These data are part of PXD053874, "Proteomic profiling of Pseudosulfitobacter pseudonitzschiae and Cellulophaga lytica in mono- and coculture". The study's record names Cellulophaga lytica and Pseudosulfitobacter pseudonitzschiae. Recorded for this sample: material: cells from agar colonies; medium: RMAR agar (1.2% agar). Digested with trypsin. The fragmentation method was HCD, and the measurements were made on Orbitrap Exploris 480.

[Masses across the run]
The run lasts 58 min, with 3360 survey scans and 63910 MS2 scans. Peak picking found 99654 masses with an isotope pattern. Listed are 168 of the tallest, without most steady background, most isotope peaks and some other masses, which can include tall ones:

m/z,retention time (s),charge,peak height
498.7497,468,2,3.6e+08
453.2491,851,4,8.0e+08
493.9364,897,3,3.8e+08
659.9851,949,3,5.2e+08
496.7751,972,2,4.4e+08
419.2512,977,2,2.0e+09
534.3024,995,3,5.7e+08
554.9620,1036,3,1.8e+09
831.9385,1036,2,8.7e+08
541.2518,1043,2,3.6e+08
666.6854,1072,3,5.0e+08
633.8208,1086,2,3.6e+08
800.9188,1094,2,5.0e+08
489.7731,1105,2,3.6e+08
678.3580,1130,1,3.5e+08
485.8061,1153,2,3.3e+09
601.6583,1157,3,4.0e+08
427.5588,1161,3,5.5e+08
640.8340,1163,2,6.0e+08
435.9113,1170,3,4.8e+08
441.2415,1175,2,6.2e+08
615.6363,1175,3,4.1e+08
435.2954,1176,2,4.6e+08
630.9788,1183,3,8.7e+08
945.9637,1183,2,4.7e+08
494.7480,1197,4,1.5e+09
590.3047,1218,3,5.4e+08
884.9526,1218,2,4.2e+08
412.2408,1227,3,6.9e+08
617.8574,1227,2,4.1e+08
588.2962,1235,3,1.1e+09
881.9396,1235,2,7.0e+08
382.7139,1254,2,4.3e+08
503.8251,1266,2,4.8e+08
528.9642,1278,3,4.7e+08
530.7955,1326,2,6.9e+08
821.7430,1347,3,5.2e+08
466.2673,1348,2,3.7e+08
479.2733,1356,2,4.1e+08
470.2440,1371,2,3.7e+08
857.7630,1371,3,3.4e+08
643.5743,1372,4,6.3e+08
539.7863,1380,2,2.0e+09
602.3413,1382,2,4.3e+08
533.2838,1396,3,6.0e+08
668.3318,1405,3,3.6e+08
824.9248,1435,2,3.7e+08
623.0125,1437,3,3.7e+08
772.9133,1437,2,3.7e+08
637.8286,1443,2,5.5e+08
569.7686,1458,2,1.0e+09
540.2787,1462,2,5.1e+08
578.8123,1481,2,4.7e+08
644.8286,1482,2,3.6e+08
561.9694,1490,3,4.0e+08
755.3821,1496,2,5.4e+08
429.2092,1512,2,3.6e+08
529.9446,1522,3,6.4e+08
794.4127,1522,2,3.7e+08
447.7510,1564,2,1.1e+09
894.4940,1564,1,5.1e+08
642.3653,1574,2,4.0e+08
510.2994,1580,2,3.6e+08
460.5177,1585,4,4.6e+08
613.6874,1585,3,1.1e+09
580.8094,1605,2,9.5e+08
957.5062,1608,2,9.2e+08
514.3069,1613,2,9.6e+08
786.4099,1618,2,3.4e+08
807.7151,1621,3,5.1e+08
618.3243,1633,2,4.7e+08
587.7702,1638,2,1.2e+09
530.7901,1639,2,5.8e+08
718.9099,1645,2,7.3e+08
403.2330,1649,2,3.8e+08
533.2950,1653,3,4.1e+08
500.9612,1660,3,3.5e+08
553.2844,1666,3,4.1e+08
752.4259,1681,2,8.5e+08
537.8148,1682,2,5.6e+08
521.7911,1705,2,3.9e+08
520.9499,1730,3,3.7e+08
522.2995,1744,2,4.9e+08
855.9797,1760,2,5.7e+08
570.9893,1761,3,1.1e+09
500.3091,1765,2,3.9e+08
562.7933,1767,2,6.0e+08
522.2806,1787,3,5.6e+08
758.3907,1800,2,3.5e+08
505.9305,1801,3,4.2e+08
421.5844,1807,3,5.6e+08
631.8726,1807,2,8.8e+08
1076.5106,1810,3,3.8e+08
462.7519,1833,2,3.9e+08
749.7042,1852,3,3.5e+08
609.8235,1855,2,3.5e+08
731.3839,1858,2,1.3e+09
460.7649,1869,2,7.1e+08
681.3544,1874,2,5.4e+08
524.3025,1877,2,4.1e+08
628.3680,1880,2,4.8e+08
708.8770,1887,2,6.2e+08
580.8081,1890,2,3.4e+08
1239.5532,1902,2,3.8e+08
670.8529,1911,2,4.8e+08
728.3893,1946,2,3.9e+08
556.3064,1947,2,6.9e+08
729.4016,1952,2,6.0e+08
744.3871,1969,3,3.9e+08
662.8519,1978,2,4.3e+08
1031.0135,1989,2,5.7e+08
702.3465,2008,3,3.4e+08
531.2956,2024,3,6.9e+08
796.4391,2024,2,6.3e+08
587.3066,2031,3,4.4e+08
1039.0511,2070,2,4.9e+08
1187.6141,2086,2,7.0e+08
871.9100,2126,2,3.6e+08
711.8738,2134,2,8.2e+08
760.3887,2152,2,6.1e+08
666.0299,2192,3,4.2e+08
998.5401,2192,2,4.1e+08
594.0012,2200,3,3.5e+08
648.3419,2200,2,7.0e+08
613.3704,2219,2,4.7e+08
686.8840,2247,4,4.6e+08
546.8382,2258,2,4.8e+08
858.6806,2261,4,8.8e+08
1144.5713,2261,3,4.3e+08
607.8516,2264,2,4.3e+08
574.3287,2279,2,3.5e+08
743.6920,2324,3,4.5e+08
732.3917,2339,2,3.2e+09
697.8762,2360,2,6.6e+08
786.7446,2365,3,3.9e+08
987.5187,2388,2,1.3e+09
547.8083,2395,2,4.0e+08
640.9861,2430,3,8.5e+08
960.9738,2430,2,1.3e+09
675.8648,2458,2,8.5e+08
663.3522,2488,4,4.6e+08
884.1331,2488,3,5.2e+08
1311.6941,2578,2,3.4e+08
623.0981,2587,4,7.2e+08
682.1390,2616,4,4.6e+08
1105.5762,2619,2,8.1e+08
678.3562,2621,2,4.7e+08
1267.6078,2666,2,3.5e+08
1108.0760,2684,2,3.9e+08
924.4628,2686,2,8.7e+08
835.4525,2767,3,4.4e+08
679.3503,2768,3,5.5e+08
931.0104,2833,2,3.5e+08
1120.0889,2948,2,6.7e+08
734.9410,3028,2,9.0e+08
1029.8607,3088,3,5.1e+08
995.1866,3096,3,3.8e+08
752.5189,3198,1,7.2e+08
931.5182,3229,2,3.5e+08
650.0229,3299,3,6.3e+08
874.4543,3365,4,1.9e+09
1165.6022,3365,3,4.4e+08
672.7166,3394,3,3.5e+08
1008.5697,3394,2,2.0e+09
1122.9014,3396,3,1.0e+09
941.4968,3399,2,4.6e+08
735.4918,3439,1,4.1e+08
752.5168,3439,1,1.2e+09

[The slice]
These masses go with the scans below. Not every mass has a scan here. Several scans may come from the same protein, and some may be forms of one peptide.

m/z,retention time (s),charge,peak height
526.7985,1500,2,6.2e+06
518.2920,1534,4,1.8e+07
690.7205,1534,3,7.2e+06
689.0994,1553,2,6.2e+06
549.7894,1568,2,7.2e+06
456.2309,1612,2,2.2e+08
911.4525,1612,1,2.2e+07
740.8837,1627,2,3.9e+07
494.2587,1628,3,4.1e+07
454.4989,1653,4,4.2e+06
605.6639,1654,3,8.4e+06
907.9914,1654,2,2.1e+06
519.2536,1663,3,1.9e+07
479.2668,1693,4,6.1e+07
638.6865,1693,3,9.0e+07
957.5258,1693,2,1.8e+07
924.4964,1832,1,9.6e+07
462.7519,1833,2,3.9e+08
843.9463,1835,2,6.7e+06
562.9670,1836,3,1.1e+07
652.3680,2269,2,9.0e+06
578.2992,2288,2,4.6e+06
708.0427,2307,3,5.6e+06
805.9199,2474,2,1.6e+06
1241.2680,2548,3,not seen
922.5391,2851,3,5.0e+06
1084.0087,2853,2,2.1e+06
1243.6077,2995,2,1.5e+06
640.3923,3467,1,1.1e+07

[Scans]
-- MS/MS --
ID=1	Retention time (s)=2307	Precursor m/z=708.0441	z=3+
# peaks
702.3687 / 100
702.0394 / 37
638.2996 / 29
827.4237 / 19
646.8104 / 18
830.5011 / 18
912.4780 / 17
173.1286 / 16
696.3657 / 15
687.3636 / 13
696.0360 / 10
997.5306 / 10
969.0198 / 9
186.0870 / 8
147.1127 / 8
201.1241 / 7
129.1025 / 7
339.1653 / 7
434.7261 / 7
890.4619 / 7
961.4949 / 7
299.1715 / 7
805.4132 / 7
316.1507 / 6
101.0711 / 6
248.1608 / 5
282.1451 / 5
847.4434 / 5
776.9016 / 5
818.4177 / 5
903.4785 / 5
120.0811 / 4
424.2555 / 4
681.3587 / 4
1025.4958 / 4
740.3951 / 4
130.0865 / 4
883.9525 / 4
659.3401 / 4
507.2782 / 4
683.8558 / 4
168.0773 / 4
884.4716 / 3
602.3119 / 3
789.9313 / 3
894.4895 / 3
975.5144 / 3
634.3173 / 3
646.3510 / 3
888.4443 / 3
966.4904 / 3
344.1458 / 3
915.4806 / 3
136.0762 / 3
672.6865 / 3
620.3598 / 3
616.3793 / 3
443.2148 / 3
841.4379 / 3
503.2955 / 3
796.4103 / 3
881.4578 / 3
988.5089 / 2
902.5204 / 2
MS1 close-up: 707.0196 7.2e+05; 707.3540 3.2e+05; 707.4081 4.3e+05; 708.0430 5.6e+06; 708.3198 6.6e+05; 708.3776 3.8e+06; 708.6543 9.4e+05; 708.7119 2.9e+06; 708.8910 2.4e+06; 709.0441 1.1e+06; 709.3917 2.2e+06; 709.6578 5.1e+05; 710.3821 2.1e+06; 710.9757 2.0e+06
Assigned peaks: 147.1127 (y1 +K); 646.3510 (y5); 888.4443 (y7 +NQ); 1025.4958 (y8 +H); 683.8558 (y11++ +LEV); 740.3951 (y12++ +L); 789.9313 (y13++ +V); 847.4434 (y14++ +D); 961.4949 (y16++ +DL); 201.1241 (b2 +SL); 316.1507 (b3 +D); 988.5089 (b17++); 129.1025 (y1-H2O); 130.0865 (y1-NH3); 915.4806 (b16-H2O++); 173.1286 (a2); 702.0394 (parent-H2O+++); 702.3687 (parent-NH3+++); 344.1458 (int. DLD); 443.2148 (int. DLDV); 101.0711 (imm. Q)
Possible identities:
1. SLDLDVLLEVHNQEELQK | 99%
Protein: Indole-3-glycerol phosphate synthase (trpC, F0RA53)

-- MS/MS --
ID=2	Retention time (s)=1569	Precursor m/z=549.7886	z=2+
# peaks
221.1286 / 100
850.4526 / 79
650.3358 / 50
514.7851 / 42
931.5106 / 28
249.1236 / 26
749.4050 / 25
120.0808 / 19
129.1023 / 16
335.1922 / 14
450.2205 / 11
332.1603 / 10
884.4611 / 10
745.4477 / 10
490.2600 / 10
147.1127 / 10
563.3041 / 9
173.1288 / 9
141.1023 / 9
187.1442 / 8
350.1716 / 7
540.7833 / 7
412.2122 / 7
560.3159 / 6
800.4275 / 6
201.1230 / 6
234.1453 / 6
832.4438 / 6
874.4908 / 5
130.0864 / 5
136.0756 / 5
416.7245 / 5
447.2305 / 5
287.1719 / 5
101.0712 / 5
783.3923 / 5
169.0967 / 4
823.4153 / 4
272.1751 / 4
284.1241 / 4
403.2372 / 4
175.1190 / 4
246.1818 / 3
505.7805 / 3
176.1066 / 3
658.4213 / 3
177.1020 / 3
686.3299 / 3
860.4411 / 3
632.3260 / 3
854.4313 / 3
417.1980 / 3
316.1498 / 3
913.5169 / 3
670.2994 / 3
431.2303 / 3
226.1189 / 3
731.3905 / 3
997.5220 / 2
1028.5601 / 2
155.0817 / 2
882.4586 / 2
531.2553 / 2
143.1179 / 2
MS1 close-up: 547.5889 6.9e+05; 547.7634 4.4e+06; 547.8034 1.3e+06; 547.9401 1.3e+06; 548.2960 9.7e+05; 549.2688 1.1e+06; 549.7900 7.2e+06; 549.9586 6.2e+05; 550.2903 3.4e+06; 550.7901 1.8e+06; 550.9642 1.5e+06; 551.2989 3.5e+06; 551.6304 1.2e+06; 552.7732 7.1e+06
Assigned peaks: 147.1127 (y1 +K); 234.1453 (y2 +S); 335.1922 (y3 +T); 450.2205 (y4 +D); 563.3041 (y5 +L); 650.3358 (y6 +S); 749.4050 (y7 +V); 850.4526 (y8 +T); 997.5220 (y9 +F); 249.1236 (b2 +TF); 350.1716 (b3 +T); 129.1023 (y1-H2O); 130.0864 (y1-NH3); 632.3260 (y6-H2O); 731.3905 (y7-H2O); 832.4438 (y8-H2O); 416.7245 (y8-H2O++); 490.2600 (y9-H2O++); 332.1603 (b3-H2O); 431.2303 (b4-H2O); 221.1286 (a2); 540.7833 (parent-H2O++); 173.1288 (int. TV-CO); 201.1230 (int. TV); 316.1498 (int. SLD); 417.1980 (int. SLDT); 120.0808 (imm. F)
Possible identities:
1. TFTVSLDTSK | 99%
Protein: Indole-3-glycerol phosphate synthase (trpC, F0RA53)

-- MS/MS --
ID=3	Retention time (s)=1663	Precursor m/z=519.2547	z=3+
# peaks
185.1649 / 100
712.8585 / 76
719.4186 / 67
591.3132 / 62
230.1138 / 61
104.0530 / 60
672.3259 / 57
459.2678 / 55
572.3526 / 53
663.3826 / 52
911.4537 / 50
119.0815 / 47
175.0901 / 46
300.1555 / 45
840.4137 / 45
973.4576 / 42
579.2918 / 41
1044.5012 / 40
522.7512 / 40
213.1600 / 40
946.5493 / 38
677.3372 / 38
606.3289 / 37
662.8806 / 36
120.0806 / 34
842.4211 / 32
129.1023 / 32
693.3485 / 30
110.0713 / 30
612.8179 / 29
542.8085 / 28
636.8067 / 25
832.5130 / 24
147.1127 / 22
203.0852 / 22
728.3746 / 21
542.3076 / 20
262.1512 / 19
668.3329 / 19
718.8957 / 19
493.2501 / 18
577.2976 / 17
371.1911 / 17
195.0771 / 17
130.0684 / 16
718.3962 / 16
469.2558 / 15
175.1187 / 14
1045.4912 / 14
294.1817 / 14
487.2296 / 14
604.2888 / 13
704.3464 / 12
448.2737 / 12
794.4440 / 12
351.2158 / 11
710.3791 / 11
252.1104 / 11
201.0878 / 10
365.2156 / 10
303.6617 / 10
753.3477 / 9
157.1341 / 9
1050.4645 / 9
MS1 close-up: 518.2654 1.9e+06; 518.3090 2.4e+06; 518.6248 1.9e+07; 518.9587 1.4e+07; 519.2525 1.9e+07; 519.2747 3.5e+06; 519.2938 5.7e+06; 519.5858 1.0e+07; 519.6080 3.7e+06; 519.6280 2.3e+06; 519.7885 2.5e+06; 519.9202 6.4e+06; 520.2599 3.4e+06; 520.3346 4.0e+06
Assigned peaks: 469.2558 (y3 +FRF); 303.6617 (y4++ +H); 693.3485 (y5 +S); 840.4137 (y6 +F); 911.4537 (y7 +A); 577.2976 (y9++ +NK); 612.8179 (y10++ +A); 677.3372 (y11++ +E); 712.8585 (y12++ +A); 203.0852 (b2 +MA); 668.3329 (y11-H2O++); 704.3464 (y12-NH3++); 175.0901 (a2); 104.0530 (imm. M); 110.0713 (imm. H); 120.0806 (imm. F)
Possible identities:
1. MAEANKAFSHFRF | 99%
Protein: Small ribosomal subunit protein uS7 (rpsG, F0REY9)
Probable co-eluting peptide: VLADLAMNHPEAFK, charge 3, m/z 519.27; its peaks: 147.1127 (y1); 213.1600 (b2); 294.1817 (y2); 591.3132 (y5); 728.3746 (y6); 842.4211 (y7); 973.4576 (y8); 1044.5012 (y9)

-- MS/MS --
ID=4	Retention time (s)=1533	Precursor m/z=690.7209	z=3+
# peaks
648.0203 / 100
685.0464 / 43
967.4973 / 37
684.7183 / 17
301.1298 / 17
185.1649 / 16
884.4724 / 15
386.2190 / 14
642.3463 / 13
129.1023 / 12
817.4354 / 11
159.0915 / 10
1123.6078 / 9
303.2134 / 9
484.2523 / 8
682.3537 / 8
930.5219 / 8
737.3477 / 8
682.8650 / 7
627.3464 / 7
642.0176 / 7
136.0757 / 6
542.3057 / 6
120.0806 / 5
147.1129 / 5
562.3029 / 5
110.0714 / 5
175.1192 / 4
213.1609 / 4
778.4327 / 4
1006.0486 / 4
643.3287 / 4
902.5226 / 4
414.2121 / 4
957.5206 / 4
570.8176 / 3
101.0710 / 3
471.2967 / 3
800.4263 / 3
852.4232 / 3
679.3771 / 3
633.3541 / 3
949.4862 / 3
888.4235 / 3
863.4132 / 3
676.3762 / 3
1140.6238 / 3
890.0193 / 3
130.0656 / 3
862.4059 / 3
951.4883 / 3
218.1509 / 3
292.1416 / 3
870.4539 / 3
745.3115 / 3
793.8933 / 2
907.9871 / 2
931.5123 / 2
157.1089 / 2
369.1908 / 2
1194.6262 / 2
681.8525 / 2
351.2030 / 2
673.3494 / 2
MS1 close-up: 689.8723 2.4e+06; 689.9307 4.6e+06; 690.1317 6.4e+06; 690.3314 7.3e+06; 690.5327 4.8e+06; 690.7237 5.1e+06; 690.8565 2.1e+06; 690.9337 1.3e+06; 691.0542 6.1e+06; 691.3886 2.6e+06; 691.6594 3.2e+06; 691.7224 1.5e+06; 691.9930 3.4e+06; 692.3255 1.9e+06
Assigned peaks: 147.1129 (y1 +K); 303.2134 (y2 +R); 1140.6238 (y9); 570.8176 (y9++); 907.9871 (y16++); 957.5206 (y17++ +V); 542.3057 (b6); 817.4354 (b8 +FQ); 930.5219 (b9 +I); 778.4327 (b14++); 884.4724 (b16++ +PD); 129.1023 (y1-H2O); 1123.6078 (y9-NH3); 562.3029 (y9-NH3++); 682.8650 (y11-NH3++); 120.0806 (b2-NH3++); 902.5226 (a9); 684.7183 (parent-H2O+++); 685.0464 (parent-NH3+++); 369.1908 (int. RPD); 101.0710 (imm. Q)
Possible identities:
1. RVGGATFQIPMQIRPDRK | 90%
Protein: Small ribosomal subunit protein uS7 (rpsG, F0REY9)
Probable co-eluting peptide: WGGIPNLGQHSSK, charge 2, m/z 690.86; its peaks: 301.1298 (b3); 414.2121 (b4); 967.4973 (y9); 1194.6262 (y12)

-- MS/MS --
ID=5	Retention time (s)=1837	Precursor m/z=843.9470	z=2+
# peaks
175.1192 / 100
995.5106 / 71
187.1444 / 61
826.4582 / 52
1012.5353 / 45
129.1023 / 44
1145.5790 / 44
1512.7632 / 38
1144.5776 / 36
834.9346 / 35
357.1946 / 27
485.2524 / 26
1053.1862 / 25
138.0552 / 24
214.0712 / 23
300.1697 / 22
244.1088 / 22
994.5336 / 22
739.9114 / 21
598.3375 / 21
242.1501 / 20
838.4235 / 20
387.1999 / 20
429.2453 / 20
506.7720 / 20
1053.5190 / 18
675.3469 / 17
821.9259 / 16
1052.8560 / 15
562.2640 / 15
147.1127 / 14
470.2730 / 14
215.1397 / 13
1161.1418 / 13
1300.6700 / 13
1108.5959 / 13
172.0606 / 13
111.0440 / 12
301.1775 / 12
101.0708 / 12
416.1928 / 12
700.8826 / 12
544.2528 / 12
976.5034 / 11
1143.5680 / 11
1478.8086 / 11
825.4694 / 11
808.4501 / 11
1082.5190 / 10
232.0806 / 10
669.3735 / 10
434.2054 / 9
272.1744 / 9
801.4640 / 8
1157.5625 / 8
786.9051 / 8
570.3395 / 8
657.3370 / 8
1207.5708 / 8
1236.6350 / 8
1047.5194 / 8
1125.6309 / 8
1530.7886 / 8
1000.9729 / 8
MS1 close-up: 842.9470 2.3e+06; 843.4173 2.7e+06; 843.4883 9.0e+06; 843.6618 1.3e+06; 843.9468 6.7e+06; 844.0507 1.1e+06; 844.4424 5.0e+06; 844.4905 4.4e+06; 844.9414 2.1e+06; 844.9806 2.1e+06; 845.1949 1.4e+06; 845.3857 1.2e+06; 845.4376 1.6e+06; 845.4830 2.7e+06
Assigned peaks: 175.1192 (y1 +R); 387.1999 (y3 +PD); 1012.5353 (y8); 506.7720 (y8++); 1125.6309 (y9 +I); 700.8826 (y11++ +FQ); 434.2054 (b5); 562.2640 (b6 +Q); 675.3469 (b7 +I); 1144.5776 (b11); 1300.6700 (b12 +R); 1512.7632 (b14 +PD); 994.5336 (y8-H2O); 995.5106 (y8-NH3); 1108.5959 (y9-NH3); 1236.6350 (y10-NH3); 416.1928 (b5-H2O); 544.2528 (b6-H2O); 657.3370 (b7-H2O); 834.9346 (parent-H2O++); 242.1501 (int. QI); 101.0708 (imm. Q); 1145.5790 (b11 isotope)
Possible identities:
1. GGATFQIPMQIRPDR | 99%
Protein: Small ribosomal subunit protein uS7 (rpsG, F0REY9)

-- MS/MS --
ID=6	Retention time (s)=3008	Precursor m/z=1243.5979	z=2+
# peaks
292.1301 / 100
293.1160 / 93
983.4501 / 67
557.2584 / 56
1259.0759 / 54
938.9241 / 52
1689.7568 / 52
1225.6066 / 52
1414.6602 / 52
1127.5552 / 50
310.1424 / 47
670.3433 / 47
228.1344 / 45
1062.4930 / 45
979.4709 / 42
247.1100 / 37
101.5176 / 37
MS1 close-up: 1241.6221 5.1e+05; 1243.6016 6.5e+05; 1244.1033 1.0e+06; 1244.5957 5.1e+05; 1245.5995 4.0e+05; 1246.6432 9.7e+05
Assigned peaks: -
Possible identities: no reliable match

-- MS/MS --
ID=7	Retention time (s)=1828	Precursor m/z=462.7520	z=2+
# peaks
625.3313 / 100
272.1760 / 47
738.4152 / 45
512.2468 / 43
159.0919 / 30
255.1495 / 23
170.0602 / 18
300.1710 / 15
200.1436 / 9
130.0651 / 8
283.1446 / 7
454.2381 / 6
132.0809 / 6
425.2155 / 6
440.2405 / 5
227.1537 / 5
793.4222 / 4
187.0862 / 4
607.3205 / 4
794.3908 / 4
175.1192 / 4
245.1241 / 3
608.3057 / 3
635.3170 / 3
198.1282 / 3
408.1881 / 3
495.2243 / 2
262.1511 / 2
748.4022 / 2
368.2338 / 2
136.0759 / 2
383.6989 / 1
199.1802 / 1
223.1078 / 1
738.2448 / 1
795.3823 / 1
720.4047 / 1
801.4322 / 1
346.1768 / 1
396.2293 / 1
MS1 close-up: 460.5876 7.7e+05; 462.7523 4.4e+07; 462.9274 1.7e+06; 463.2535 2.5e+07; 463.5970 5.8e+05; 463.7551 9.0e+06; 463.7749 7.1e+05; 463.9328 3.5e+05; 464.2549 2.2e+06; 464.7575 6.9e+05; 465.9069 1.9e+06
Assigned peaks: 175.1192 (y1 +R); 262.1511 (y2 +S); 425.2155 (y3 +Y); 512.2468 (y4 +S); 625.3313 (y5 +I); 738.4152 (y6 +L); 300.1710 (b2 +WL); 245.1241 (y2-NH3); 408.1881 (y3-NH3); 495.2243 (y4-NH3); 607.3205 (y5-H2O); 608.3057 (y5-NH3); 720.4047 (y6-H2O); 272.1760 (a2); 454.2381 (parent-NH3++); 136.0759 (imm. Y); 159.0919 (imm. W)
Possible identities:
1. WLISYSR | 99%
Protein: Small ribosomal subunit protein uS7 (rpsG, F0REY9)

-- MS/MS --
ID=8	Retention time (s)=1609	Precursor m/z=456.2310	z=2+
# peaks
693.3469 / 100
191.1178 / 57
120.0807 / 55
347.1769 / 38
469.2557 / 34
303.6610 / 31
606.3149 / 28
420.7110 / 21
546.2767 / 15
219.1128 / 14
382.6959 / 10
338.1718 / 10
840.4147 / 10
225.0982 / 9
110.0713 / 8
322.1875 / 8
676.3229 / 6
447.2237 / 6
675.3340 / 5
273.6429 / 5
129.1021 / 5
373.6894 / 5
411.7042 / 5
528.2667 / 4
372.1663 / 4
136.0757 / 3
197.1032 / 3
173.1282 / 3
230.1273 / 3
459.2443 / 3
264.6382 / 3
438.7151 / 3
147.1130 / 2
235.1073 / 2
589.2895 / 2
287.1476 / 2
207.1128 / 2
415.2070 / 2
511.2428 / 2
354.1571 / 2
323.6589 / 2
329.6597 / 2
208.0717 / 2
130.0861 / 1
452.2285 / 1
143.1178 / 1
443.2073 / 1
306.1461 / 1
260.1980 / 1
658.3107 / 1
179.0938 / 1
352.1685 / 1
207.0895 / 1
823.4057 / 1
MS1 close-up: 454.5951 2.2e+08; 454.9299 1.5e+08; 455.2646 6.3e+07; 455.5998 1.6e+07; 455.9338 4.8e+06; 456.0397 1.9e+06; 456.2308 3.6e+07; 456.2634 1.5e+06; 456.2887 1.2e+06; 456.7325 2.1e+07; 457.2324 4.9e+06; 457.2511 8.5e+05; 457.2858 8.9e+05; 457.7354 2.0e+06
Against scan 3, this peptide measures about 644.29 Da lighter. Recurring here: that scan's y3, y4++, y5 and y6.
Assigned peaks: 322.1875 (y2 +RF); 469.2557 (y3 +F); 606.3149 (y4 +H); 303.6610 (y4++); 693.3469 (y5 +S); 347.1769 (y5++); 840.4147 (y6 +F); 420.7110 (y6++); 219.1128 (b2 +AF); 306.1461 (b3 +S); 443.2073 (b4 +H); 373.6894 (b6++ +FR); 452.2285 (y3-NH3); 589.2895 (y4-NH3); 675.3340 (y5-H2O); 676.3229 (y5-NH3); 338.1718 (y5-H2O++); 411.7042 (y6-H2O++); 191.1178 (a2); 415.2070 (a4); 447.2237 (parent-H2O++); 197.1032 (int. SH-CO); 207.0895 (int. SH-H2O); 207.1128 (int. FS-CO); 225.0982 (int. SH); 235.1073 (int. FS); 354.1571 (int. FSH-H2O); 372.1663 (int. FSH); 528.2667 (int. SHFR); 110.0713 (imm. H); 120.0807 (imm. F)
Possible identities:
1. AFSHFRF | 99%
Protein: Small ribosomal subunit protein uS7 (rpsG, F0REY9)

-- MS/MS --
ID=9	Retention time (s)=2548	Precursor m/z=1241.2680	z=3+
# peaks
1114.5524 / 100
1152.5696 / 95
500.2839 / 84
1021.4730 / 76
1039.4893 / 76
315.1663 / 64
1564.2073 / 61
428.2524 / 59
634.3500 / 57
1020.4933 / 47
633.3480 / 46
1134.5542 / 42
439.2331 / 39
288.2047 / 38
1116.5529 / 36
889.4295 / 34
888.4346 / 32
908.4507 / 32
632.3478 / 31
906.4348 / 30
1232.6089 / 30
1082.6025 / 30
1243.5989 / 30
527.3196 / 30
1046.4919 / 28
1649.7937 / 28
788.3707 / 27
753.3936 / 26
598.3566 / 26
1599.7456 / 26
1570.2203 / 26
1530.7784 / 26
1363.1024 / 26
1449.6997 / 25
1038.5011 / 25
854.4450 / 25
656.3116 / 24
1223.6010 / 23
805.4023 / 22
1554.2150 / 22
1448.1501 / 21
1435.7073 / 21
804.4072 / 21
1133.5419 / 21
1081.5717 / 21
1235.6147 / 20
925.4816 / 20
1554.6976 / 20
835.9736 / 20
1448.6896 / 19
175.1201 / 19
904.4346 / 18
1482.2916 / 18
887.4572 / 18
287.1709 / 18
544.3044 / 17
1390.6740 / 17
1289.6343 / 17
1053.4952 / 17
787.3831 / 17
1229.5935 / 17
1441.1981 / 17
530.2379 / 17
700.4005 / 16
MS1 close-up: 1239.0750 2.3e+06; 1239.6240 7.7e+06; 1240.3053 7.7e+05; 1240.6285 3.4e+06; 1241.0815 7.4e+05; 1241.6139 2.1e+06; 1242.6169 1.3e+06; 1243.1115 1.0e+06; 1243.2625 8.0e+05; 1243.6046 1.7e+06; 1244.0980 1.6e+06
Assigned peaks: -
Possible identities: no confident match

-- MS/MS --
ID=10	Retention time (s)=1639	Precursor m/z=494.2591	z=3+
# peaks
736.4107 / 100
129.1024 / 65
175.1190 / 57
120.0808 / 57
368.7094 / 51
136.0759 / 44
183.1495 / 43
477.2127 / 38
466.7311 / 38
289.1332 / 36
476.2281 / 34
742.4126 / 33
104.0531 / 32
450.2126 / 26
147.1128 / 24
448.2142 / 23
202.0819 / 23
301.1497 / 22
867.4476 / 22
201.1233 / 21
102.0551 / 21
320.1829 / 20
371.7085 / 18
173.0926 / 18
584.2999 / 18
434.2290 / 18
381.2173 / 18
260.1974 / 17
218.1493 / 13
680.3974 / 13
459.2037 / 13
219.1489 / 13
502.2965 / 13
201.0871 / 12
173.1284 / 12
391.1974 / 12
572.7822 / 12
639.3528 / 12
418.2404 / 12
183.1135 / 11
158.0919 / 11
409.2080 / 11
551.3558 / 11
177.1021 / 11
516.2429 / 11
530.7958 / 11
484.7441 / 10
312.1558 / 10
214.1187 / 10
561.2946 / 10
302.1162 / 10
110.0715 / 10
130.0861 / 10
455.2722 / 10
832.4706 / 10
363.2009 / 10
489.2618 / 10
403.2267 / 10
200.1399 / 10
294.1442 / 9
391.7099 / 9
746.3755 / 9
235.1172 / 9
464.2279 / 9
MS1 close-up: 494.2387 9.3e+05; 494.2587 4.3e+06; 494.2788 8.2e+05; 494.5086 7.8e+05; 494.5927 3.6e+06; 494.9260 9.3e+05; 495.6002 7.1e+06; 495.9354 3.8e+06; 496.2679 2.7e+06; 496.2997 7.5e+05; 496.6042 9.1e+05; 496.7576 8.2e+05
Assigned peaks: 175.1190 (y1 +R); 403.2267 (y3 +EV); 502.2965 (y4 +V); 639.3528 (y5 +H); 320.1829 (y5++); 736.4107 (y6 +P); 368.7094 (y6++); 867.4476 (y7 +M); 434.2290 (y7++); 584.2999 (y10++ +SNV); 201.0871 (b2 +EA); 158.0919 (y1-NH3); 102.0551 (a1); 173.0926 (a2); 301.1497 (int. SNV); 104.0531 (imm. M); 110.0715 (imm. H)
Possible identities:
1. EALSNVMPHVEVR | 99%
Protein: Small ribosomal subunit protein uS7 (rpsG, F0REY9)

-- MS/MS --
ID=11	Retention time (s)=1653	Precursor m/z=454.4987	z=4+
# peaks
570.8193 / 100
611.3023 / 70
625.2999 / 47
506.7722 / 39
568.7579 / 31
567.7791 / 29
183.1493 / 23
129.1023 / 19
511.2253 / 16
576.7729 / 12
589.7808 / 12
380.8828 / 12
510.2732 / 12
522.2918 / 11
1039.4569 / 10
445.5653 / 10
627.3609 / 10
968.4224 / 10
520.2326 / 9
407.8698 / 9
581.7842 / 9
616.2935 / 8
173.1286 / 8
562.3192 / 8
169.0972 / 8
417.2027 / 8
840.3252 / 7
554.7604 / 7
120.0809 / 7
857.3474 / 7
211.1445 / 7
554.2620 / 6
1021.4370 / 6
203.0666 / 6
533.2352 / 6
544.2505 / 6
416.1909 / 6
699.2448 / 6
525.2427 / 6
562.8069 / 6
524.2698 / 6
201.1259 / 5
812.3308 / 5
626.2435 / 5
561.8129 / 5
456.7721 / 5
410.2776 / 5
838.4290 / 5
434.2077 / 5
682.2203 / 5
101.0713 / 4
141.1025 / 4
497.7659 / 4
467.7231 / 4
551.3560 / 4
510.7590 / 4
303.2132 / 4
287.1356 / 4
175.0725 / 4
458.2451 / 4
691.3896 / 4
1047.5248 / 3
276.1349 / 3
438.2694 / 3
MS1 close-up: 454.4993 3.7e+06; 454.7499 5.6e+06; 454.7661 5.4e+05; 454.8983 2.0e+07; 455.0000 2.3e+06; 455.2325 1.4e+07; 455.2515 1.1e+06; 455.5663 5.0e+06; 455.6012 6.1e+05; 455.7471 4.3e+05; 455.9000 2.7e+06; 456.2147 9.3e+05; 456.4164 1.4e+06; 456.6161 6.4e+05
Against scan 5, this peptide measures about 128.09 Da heavier. Recurring here: scan 5's b5. Shifted by that mass, divided by the ion's charge: that scan's y1 to 303.2132 (y2 here), y8++ to 570.8193 (y9++ here).
Assigned peaks: 303.2132 (y2 +RK); 456.7721 (y7++); 522.2918 (y8++ +M); 570.8193 (y9++ +P); 380.8828 (y9+++); 627.3609 (y10++ +I); 691.3896 (y11++ +Q); 287.1356 (b4); 434.2077 (b5 +F); 129.1023 (y1-H2O); 561.8129 (y9-H2O++); 416.1909 (b5-H2O); 544.2505 (b6-H2O); 101.0713 (imm. Q); 120.0809 (imm. F)
Possible identities:
1. GGATFQIPMQIRPDRK | 90%
Protein: Small ribosomal subunit protein uS7 (rpsG, F0REY9)

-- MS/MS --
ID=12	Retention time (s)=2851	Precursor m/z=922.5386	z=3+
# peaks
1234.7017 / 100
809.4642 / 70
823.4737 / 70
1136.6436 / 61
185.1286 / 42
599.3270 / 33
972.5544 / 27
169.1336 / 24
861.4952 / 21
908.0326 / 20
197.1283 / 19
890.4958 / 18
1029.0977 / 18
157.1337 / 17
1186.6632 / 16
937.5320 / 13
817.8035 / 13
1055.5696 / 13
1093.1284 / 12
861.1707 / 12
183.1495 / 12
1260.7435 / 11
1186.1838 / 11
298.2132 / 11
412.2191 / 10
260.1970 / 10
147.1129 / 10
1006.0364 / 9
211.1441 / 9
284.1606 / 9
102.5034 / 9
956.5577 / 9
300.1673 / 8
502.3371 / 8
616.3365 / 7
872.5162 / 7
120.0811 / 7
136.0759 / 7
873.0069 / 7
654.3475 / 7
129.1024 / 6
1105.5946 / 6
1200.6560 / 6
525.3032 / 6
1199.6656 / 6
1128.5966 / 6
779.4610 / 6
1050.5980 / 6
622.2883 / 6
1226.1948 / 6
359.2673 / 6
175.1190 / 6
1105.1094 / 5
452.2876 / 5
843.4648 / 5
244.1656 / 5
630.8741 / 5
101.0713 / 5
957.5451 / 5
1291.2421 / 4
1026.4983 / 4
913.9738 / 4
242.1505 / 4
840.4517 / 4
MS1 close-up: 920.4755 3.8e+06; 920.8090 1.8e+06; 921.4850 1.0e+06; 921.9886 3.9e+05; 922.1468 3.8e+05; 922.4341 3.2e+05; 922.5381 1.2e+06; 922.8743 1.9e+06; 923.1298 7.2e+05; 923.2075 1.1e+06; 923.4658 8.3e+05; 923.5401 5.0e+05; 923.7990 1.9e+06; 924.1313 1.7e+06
Assigned peaks: 147.1129 (y1 +K); 260.1970 (y2 +L); 359.2673 (y3 +V); 779.4610 (y14++); 872.5162 (y16++ +SV); 908.0326 (y17++ +A); 972.5544 (y18++ +E); 1029.0977 (y19++ +L); 1093.1284 (y20++ +Q); 1136.6436 (y21++ +S); 1186.1838 (y22++ +V); 1234.7017 (y23++ +P); 823.4737 (y23+++); 1291.2421 (y24++ +I); 861.1707 (y24+++); 185.1286 (b2 +AL); 298.2132 (b3 +I); 129.1024 (y1-H2O); 1226.1948 (y23-NH3++); 861.4952 (b16-NH3++); 157.1337 (a2); 169.1336 (int. PV-CO); 183.1495 (int. IP-CO); 197.1283 (int. PV); 211.1441 (int. IP); 242.1505 (int. QL); 284.1606 (int. PVS); 412.2191 (int. PVSQ); 525.3032 (int. PVSQL); 654.3475 (int. PVSQLE); 101.0713 (imm. Q); 120.0811 (imm. F)
Possible identities:
1. ALIPVSQLEASVLFNRPSNSLAVVLK | 99%
Protein: Indole-3-glycerol phosphate synthase (trpC, F0RA53)

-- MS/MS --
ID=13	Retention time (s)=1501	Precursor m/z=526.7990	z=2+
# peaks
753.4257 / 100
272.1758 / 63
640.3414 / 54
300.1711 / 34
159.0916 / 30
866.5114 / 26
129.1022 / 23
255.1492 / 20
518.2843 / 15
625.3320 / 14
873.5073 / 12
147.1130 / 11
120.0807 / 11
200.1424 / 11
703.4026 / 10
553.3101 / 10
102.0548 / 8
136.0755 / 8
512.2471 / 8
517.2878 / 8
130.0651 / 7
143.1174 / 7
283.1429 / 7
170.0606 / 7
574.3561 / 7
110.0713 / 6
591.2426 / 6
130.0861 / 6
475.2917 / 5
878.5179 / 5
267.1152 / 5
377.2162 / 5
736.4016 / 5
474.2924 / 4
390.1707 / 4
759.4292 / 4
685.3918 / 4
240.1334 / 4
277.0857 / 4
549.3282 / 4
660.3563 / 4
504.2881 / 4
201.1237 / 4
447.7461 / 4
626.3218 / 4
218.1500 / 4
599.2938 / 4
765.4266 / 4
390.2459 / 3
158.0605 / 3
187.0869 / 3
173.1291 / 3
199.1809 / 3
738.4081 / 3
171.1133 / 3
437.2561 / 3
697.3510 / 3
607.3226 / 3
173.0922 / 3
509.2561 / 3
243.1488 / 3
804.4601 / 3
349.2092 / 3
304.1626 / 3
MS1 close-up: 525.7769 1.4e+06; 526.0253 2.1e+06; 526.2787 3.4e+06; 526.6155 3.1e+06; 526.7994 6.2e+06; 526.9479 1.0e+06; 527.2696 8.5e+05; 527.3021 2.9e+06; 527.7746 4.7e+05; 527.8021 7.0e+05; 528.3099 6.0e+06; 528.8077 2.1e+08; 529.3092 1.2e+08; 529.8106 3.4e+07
Compared with scan 7, the neutral mass is about 128.09 Da heavier. The peaks in common include that scan's b2. Shifted by that mass: scan 7's y2 to 390.2459 (y3 here), y3 to 553.3101 (y4 here), y4 to 640.3414 (y5 here), y5 to 753.4257 (y6 here), y6 to 866.5114 (y7 here).
Assigned peaks: 147.1130 (y1 +K); 390.2459 (y3 +SR); 553.3101 (y4 +Y); 640.3414 (y5 +S); 753.4257 (y6 +I); 377.2162 (y6++); 866.5114 (y7 +L); 300.1711 (b2 +WL); 129.1022 (y1-H2O); 130.0861 (y1-NH3); 736.4016 (y6-NH3); 272.1758 (a2); 518.2843 (parent-NH3++); 173.1291 (int. IS-CO); 201.1237 (int. IS); 136.0755 (imm. Y); 159.0916 (imm. W)
Possible identities:
1. WLISYSRK | 99%
Protein: Small ribosomal subunit protein uS7 (rpsG, F0REY9)

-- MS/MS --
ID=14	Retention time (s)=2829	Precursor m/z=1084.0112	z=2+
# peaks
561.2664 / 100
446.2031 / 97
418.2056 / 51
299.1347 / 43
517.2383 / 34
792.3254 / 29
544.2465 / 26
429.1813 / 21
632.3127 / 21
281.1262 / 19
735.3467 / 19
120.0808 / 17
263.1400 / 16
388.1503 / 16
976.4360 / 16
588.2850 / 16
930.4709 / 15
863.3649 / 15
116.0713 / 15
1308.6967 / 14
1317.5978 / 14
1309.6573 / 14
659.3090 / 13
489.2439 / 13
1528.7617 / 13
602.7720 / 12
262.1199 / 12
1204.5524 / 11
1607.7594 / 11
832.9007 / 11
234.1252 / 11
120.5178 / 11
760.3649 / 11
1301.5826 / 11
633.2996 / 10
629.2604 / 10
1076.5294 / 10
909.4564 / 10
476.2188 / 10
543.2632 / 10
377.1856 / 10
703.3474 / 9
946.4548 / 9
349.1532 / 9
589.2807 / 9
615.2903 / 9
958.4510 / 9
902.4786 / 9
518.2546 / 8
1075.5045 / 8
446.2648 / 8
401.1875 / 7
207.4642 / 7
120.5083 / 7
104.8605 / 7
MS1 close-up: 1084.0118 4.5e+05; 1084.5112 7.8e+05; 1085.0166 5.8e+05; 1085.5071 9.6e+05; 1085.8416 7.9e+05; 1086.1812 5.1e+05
Assigned peaks: -
Possible identities: not identified

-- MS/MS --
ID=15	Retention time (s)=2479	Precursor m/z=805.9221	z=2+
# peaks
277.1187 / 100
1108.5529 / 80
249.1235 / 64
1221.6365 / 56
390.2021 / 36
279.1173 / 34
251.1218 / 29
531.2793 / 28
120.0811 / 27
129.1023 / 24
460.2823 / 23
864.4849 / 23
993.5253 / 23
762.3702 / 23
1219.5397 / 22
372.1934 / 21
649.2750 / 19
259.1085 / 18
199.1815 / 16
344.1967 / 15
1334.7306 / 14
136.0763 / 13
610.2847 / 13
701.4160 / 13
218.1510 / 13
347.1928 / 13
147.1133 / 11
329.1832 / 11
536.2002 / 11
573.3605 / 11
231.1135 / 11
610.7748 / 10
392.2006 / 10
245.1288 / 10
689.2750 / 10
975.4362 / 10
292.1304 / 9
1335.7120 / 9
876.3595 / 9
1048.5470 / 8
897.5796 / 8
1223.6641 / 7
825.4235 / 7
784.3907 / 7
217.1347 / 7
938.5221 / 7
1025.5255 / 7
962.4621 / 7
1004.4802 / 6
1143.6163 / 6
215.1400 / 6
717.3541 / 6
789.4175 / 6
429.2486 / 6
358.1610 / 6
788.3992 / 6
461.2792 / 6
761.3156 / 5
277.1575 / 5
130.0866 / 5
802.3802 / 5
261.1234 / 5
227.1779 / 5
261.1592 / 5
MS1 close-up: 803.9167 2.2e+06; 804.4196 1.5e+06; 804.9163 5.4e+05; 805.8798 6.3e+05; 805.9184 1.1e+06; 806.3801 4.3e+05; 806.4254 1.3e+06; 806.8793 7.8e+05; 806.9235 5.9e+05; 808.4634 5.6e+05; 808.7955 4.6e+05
Assigned peaks: 147.1133 (y1 +K); 218.1510 (y2 +A); 347.1928 (y3 +E); 460.2823 (y4 +L); 573.3605 (y5 +I); 701.4160 (y6 +Q); 864.4849 (y7 +Y); 993.5253 (y8 +E); 1108.5529 (y9 +D); 1221.6365 (y10 +I); 1334.7306 (y11 +I); 277.1187 (b2 +EF); 390.2021 (b3 +I); 129.1023 (y1-H2O); 130.0866 (y1-NH3); 329.1832 (y3-H2O); 259.1085 (b2-H2O); 372.1934 (b3-H2O); 249.1235 (a2); 199.1815 (int. II-CO); 227.1779 (int. II); 261.1592 (int. FI); 292.1304 (int. YQ); 358.1610 (int. IDE); 536.2002 (int. DEYQ); 120.0811 (imm. F); 136.0763 (imm. Y)
Possible identities:
1. EFIIDEYQILEAK | 99%
Protein: Indole-3-glycerol phosphate synthase (trpC, F0RA53)

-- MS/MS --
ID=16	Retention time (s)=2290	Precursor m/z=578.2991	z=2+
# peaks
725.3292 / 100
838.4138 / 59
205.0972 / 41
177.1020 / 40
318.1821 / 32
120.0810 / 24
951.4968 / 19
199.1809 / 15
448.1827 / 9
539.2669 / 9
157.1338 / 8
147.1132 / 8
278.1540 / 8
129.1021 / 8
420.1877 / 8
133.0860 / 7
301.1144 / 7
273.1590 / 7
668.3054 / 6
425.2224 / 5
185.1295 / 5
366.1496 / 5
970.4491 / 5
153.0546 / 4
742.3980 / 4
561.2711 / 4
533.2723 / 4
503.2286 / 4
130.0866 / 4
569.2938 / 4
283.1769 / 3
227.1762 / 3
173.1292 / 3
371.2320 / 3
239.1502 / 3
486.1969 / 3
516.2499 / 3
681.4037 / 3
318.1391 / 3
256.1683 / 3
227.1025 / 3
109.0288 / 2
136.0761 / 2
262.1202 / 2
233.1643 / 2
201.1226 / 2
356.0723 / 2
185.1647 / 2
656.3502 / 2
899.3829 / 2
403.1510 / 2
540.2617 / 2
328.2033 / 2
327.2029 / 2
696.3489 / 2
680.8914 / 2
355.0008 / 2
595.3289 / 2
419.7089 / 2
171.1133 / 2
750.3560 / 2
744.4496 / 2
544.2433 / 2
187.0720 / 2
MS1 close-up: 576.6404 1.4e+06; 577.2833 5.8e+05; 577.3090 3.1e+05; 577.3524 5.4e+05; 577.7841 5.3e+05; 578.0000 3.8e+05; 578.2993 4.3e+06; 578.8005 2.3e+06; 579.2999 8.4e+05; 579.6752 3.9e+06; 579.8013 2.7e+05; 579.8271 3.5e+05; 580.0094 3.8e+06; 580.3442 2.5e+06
Assigned peaks: 147.1132 (y1 +K); 278.1540 (y2 +M); 425.2224 (y3 +F); 539.2669 (y4 +N); 668.3054 (y5 +E); 725.3292 (y6 +G); 838.4138 (y7 +I); 419.7089 (y7++); 951.4968 (y8 +L); 205.0972 (b2 +GF); 318.1821 (b3 +L); 129.1021 (y1-H2O); 130.0866 (y1-NH3); 177.1020 (a2); 569.2938 (parent-H2O++); 171.1133 (int. IG); 187.0720 (int. GE); 199.1809 (int. LI-CO); 227.1762 (int. LI); 262.1202 (int. NF); 301.1144 (int. GEN); 448.1827 (int. GENF); 120.0810 (imm. F)
Possible identities:
1. GFLIGENFMK | 99%
Protein: Indole-3-glycerol phosphate synthase (trpC, F0RA53)

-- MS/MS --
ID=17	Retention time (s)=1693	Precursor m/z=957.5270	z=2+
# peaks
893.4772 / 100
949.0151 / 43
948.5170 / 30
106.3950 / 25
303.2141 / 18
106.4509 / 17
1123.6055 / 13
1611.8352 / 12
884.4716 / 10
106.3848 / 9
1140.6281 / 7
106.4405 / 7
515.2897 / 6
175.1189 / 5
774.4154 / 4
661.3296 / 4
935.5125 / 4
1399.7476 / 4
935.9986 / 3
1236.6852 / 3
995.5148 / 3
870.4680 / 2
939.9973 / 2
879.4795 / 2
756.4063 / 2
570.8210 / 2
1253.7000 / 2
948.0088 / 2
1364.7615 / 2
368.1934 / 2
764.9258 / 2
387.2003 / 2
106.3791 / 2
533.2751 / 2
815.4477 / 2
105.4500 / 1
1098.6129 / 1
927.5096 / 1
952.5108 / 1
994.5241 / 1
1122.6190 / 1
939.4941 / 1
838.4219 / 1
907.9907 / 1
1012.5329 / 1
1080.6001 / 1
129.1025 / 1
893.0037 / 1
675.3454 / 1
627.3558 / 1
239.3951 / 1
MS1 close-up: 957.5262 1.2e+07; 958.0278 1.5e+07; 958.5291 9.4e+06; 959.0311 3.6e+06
Compared with scan 11, the neutral mass is about 99.07 Da heavier. The peaks in common include scan 11's y2, y9++ and y10++. Shifted by that mass: that scan's b5 to 533.2751 (b6 here).
Assigned peaks: 303.2141 (y2 +RK); 515.2897 (y4 +PD); 1140.6281 (y9); 570.8210 (y9++); 1253.7000 (y10 +I); 627.3558 (y10++); 764.9258 (y12++ +FQ); 815.4477 (y13++ +T); 879.4795 (y15++ +GA); 907.9907 (y16++ +G); 533.2751 (b6); 661.3296 (b7 +Q); 774.4154 (b8 +I); 1399.7476 (b13); 1611.8352 (b15 +PD); 884.4716 (b16++ +R); 1122.6190 (y9-H2O); 1123.6055 (y9-NH3); 1236.6852 (y10-NH3); 1364.7615 (y11-NH3); 870.4680 (y15-H2O++); 368.1934 (b5-H2O); 756.4063 (b8-H2O); 129.1025 (a2); 948.5170 (parent-H2O++); 949.0151 (parent-NH3++)
Possible identities:
1. VGGATFQIPMQIRPDRK | 99%
Protein: Small ribosomal subunit protein uS7 (rpsG, F0REY9)

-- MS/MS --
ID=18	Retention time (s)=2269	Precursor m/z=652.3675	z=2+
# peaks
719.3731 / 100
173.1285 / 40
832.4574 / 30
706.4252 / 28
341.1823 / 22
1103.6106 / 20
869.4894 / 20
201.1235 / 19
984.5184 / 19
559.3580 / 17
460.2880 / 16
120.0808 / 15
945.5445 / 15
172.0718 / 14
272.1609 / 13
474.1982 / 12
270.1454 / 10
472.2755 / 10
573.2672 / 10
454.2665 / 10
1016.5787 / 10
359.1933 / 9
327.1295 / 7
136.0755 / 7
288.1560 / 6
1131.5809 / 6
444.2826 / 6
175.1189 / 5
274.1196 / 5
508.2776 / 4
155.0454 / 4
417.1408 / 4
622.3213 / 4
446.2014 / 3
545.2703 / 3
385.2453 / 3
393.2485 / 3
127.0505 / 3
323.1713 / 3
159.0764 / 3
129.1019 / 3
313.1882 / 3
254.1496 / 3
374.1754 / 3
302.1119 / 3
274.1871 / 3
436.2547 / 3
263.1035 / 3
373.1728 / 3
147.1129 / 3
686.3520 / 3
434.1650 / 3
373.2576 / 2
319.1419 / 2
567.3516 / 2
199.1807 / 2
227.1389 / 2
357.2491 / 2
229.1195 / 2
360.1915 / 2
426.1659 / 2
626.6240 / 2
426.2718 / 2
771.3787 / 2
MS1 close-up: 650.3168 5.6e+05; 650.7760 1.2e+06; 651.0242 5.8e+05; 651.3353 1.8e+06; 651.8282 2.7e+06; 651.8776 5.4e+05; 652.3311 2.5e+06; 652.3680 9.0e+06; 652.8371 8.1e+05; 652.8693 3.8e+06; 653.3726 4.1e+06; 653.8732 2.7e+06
Assigned peaks: 147.1129 (y1 +K); 393.2485 (y3 +FV); 508.2776 (y4 +D); 622.3213 (y5 +N); 719.3731 (y6 +P); 360.1915 (y6++); 832.4574 (y7 +I); 945.5445 (y8 +L); 1016.5787 (y9 +A); 1103.6106 (y10 +S); 201.1235 (b2 +SL); 288.1560 (b3 +S); 359.1933 (b4 +A); 472.2755 (b5 +L); 129.1019 (y1-H2O); 270.1454 (b3-H2O); 341.1823 (b4-H2O); 454.2665 (b5-H2O); 567.3516 (b6-H2O); 173.1285 (a2); 444.2826 (a5); 159.0764 (int. SA); 254.1496 (int. LSA-H2O); 263.1035 (int. DF); 272.1609 (int. LSA); 327.1295 (int. PND); 385.2453 (int. LSAL); 474.1982 (int. PNDF); 573.2672 (int. PNDFV); 120.0808 (imm. F)
Possible identities:
1. SLSALIPNDFVK | 99%
Protein: Indole-3-glycerol phosphate synthase (trpC, F0RA53)

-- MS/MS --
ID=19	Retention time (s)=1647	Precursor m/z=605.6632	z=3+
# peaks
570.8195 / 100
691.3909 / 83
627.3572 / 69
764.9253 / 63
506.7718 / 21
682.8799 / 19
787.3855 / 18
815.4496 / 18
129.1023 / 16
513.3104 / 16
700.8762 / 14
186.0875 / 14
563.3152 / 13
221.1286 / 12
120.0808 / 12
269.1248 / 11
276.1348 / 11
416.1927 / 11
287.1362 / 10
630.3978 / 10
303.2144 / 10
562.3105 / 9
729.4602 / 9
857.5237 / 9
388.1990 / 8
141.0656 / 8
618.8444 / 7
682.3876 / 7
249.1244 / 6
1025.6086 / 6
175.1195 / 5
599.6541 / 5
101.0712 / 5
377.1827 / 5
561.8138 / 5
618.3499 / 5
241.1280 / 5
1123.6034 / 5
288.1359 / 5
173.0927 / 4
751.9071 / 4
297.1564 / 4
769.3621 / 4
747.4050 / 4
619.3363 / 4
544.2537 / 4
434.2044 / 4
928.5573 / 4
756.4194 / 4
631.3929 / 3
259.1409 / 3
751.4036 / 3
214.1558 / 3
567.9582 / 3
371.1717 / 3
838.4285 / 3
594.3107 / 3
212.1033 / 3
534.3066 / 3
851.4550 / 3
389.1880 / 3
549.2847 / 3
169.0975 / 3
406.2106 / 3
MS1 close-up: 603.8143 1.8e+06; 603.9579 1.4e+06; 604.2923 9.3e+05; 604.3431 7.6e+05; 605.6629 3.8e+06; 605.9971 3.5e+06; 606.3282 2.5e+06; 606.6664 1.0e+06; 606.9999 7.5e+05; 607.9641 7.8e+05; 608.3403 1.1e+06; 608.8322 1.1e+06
The same neutral mass as scan 11, in a different charge state and at about the same time. The peaks in common include that scan's b4, b5, y2, y9++, y10++ and y11++.
Assigned peaks: 303.2144 (y2 +RK); 570.8195 (y9++); 627.3572 (y10++ +I); 691.3909 (y11++ +Q); 764.9253 (y12++ +F); 815.4496 (y13++ +T); 186.0875 (b3 +GGA); 287.1362 (b4 +T); 434.2044 (b5 +F); 129.1023 (y1-H2O); 1123.6034 (y9-NH3); 561.8138 (y9-H2O++); 562.3105 (y9-NH3++); 618.8444 (y10-NH3++); 682.3876 (y11-H2O++); 682.8799 (y11-NH3++); 756.4194 (y12-NH3++); 269.1248 (b4-H2O); 416.1927 (b5-H2O); 544.2537 (b6-H2O); 259.1409 (a4); 406.2106 (a5); 599.6541 (parent-H2O+++); 173.0927 (int. AT); 221.1286 (int. TF-CO); 249.1244 (int. TF); 276.1348 (int. FQ); 377.1827 (int. TFQ); 101.0712 (imm. Q); 120.0808 (imm. F)
Possible identities:
1. GGATFQIPMQIRPDRK | 90%
Protein: Small ribosomal subunit protein uS7 (rpsG, F0REY9)

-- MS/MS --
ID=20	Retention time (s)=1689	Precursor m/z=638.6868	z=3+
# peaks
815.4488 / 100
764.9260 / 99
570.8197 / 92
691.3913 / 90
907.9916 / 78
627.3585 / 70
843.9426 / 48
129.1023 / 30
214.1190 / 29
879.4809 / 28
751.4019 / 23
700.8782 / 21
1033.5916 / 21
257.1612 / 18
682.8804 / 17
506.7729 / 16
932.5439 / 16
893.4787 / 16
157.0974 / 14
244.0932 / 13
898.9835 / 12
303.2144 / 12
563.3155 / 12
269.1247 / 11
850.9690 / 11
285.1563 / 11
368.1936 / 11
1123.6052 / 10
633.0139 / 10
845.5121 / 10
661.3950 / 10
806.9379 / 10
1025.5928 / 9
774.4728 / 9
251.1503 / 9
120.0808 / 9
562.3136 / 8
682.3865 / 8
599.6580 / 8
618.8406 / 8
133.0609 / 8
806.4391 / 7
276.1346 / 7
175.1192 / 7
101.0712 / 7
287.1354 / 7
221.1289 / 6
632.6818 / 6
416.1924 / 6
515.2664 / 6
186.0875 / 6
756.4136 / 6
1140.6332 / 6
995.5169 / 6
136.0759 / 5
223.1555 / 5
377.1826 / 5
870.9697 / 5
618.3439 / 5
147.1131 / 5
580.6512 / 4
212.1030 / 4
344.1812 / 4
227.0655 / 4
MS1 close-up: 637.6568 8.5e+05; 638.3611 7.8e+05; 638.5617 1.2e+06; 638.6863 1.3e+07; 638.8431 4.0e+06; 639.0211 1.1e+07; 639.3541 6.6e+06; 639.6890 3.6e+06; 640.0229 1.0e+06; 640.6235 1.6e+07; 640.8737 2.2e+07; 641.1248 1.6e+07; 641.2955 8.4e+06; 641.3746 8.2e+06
Same neutral mass as scan 17, in a different charge state and at about the same time. The peaks in common include scan 17's y2, y9, y9++, y10++, y12++, y13++, y15++ and y16++.
Assigned peaks: 147.1131 (y1 +K); 303.2144 (y2 +R); 1140.6332 (y9); 570.8197 (y9++); 627.3585 (y10++ +I); 691.3913 (y11++ +Q); 764.9260 (y12++ +F); 815.4488 (y13++ +T); 850.9690 (y14++ +A); 879.4809 (y15++ +G); 907.9916 (y16++ +G); 157.0974 (b2 +VG); 214.1190 (b3 +G); 285.1563 (b4 +A); 1123.6052 (y9-NH3); 682.3865 (y11-H2O++); 682.8804 (y11-NH3++); 806.4391 (y13-H2O++); 806.9379 (y13-NH3++); 870.9697 (y15-NH3++); 898.9835 (y16-H2O++); 368.1936 (b5-H2O); 515.2664 (b6-H2O); 129.1023 (a2); 257.1612 (a4); 632.6818 (parent-H2O+++); 633.0139 (parent-NH3+++); 186.0875 (int. GGA); 276.1346 (int. FQ); 287.1354 (int. GGAT); 377.1826 (int. TFQ); 101.0712 (imm. Q); 120.0808 (imm. F)
Possible identities:
1. VGGATFQIPMQIRPDRK | 99%
Protein: Small ribosomal subunit protein uS7 (rpsG, F0REY9)

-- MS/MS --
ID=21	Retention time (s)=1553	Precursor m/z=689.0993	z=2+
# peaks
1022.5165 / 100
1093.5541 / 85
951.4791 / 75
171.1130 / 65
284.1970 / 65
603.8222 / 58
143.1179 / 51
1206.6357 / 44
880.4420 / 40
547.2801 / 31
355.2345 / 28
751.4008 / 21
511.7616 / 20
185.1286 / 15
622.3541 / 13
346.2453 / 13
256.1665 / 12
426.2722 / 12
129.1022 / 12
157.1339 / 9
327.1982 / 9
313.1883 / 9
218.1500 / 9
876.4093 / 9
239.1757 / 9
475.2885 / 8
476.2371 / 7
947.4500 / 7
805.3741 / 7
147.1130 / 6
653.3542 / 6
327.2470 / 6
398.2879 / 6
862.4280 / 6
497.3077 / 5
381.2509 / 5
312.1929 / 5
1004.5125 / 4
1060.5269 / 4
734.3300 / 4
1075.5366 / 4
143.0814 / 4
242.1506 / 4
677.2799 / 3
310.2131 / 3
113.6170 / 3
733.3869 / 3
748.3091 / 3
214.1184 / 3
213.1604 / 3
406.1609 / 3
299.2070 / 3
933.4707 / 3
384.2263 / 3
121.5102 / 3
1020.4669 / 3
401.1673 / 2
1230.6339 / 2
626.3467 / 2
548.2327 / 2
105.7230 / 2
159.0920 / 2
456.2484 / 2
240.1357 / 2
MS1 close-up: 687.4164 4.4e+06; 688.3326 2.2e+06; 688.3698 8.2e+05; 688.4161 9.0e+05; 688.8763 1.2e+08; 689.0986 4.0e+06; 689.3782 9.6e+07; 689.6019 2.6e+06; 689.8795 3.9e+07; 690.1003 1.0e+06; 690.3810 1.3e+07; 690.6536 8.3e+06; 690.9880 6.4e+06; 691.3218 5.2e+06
Assigned peaks: -
Possible identities: unknown
A peptide near this m/z would explain some peaks: AVLAAAEEFEKAK, charge 2, m/z 688.88; its peaks: 147.1130 (y1); 171.1130 (b2); 218.1500 (y2); 284.1970 (b3); 346.2453 (y3); 355.2345 (b4); 426.2722 (b5); 475.2885 (y4); 497.3077 (b6); 622.3541 (y5); 626.3467 (b7); 751.4008 (y6); 880.4420 (y7); 951.4791 (y8); 1022.5165 (y9); 1093.5541 (y10); 1206.6357 (y11); 1230.6339 (b12)

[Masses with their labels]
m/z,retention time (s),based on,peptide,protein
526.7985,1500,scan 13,WLISYSRK,rpsG
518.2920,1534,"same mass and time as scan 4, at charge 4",RVGGATFQIPMQIRPDRK,rpsG
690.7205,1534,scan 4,RVGGATFQIPMQIRPDRK,rpsG
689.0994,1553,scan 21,unlabelled,-
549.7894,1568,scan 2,TFTVSLDTSK,trpC
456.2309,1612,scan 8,AFSHFRF,rpsG
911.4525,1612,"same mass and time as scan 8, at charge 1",AFSHFRF,rpsG
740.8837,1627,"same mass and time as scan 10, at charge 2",EALSNVMPHVEVR,rpsG
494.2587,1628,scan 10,EALSNVMPHVEVR,rpsG
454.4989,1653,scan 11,GGATFQIPMQIRPDRK,rpsG
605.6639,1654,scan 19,GGATFQIPMQIRPDRK,rpsG
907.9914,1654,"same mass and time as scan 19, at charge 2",GGATFQIPMQIRPDRK,rpsG
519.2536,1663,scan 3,MAEANKAFSHFRF,rpsG
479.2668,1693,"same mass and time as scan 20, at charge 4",VGGATFQIPMQIRPDRK,rpsG
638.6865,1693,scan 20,VGGATFQIPMQIRPDRK,rpsG
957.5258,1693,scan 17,VGGATFQIPMQIRPDRK,rpsG
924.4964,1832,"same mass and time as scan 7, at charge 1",WLISYSR,rpsG
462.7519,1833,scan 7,WLISYSR,rpsG
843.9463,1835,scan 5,GGATFQIPMQIRPDR,rpsG
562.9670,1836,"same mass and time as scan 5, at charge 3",GGATFQIPMQIRPDR,rpsG
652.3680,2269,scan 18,SLSALIPNDFVK,trpC
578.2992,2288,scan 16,GFLIGENFMK,trpC
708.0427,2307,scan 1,SLDLDVLLEVHNQEELQK,trpC
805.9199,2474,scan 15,EFIIDEYQILEAK,trpC
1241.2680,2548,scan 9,unlabelled,-
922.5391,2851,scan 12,ALIPVSQLEASVLFNRPSNSLAVVLK,trpC
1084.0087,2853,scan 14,unlabelled,-
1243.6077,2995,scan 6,unlabelled,-
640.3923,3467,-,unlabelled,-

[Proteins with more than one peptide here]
- Scans 1, 2, 12, 15, 16 and 18: 6 peptides of Indole-3-glycerol phosphate synthase (trpC, F0RA53). These scans cover residues 20-45, 117-129, 157-174, 192-213 and 235-244 of its 261 residues.
- Scans 3, 4, 5, 7, 8, 10, 11, 13, 17, 19 and 20: 9 peptides of Small ribosomal subunit protein uS7 (rpsG, F0REY9). These scans cover residues 66-78, 81-98, 105-112 and 146-158 of its 158 residues.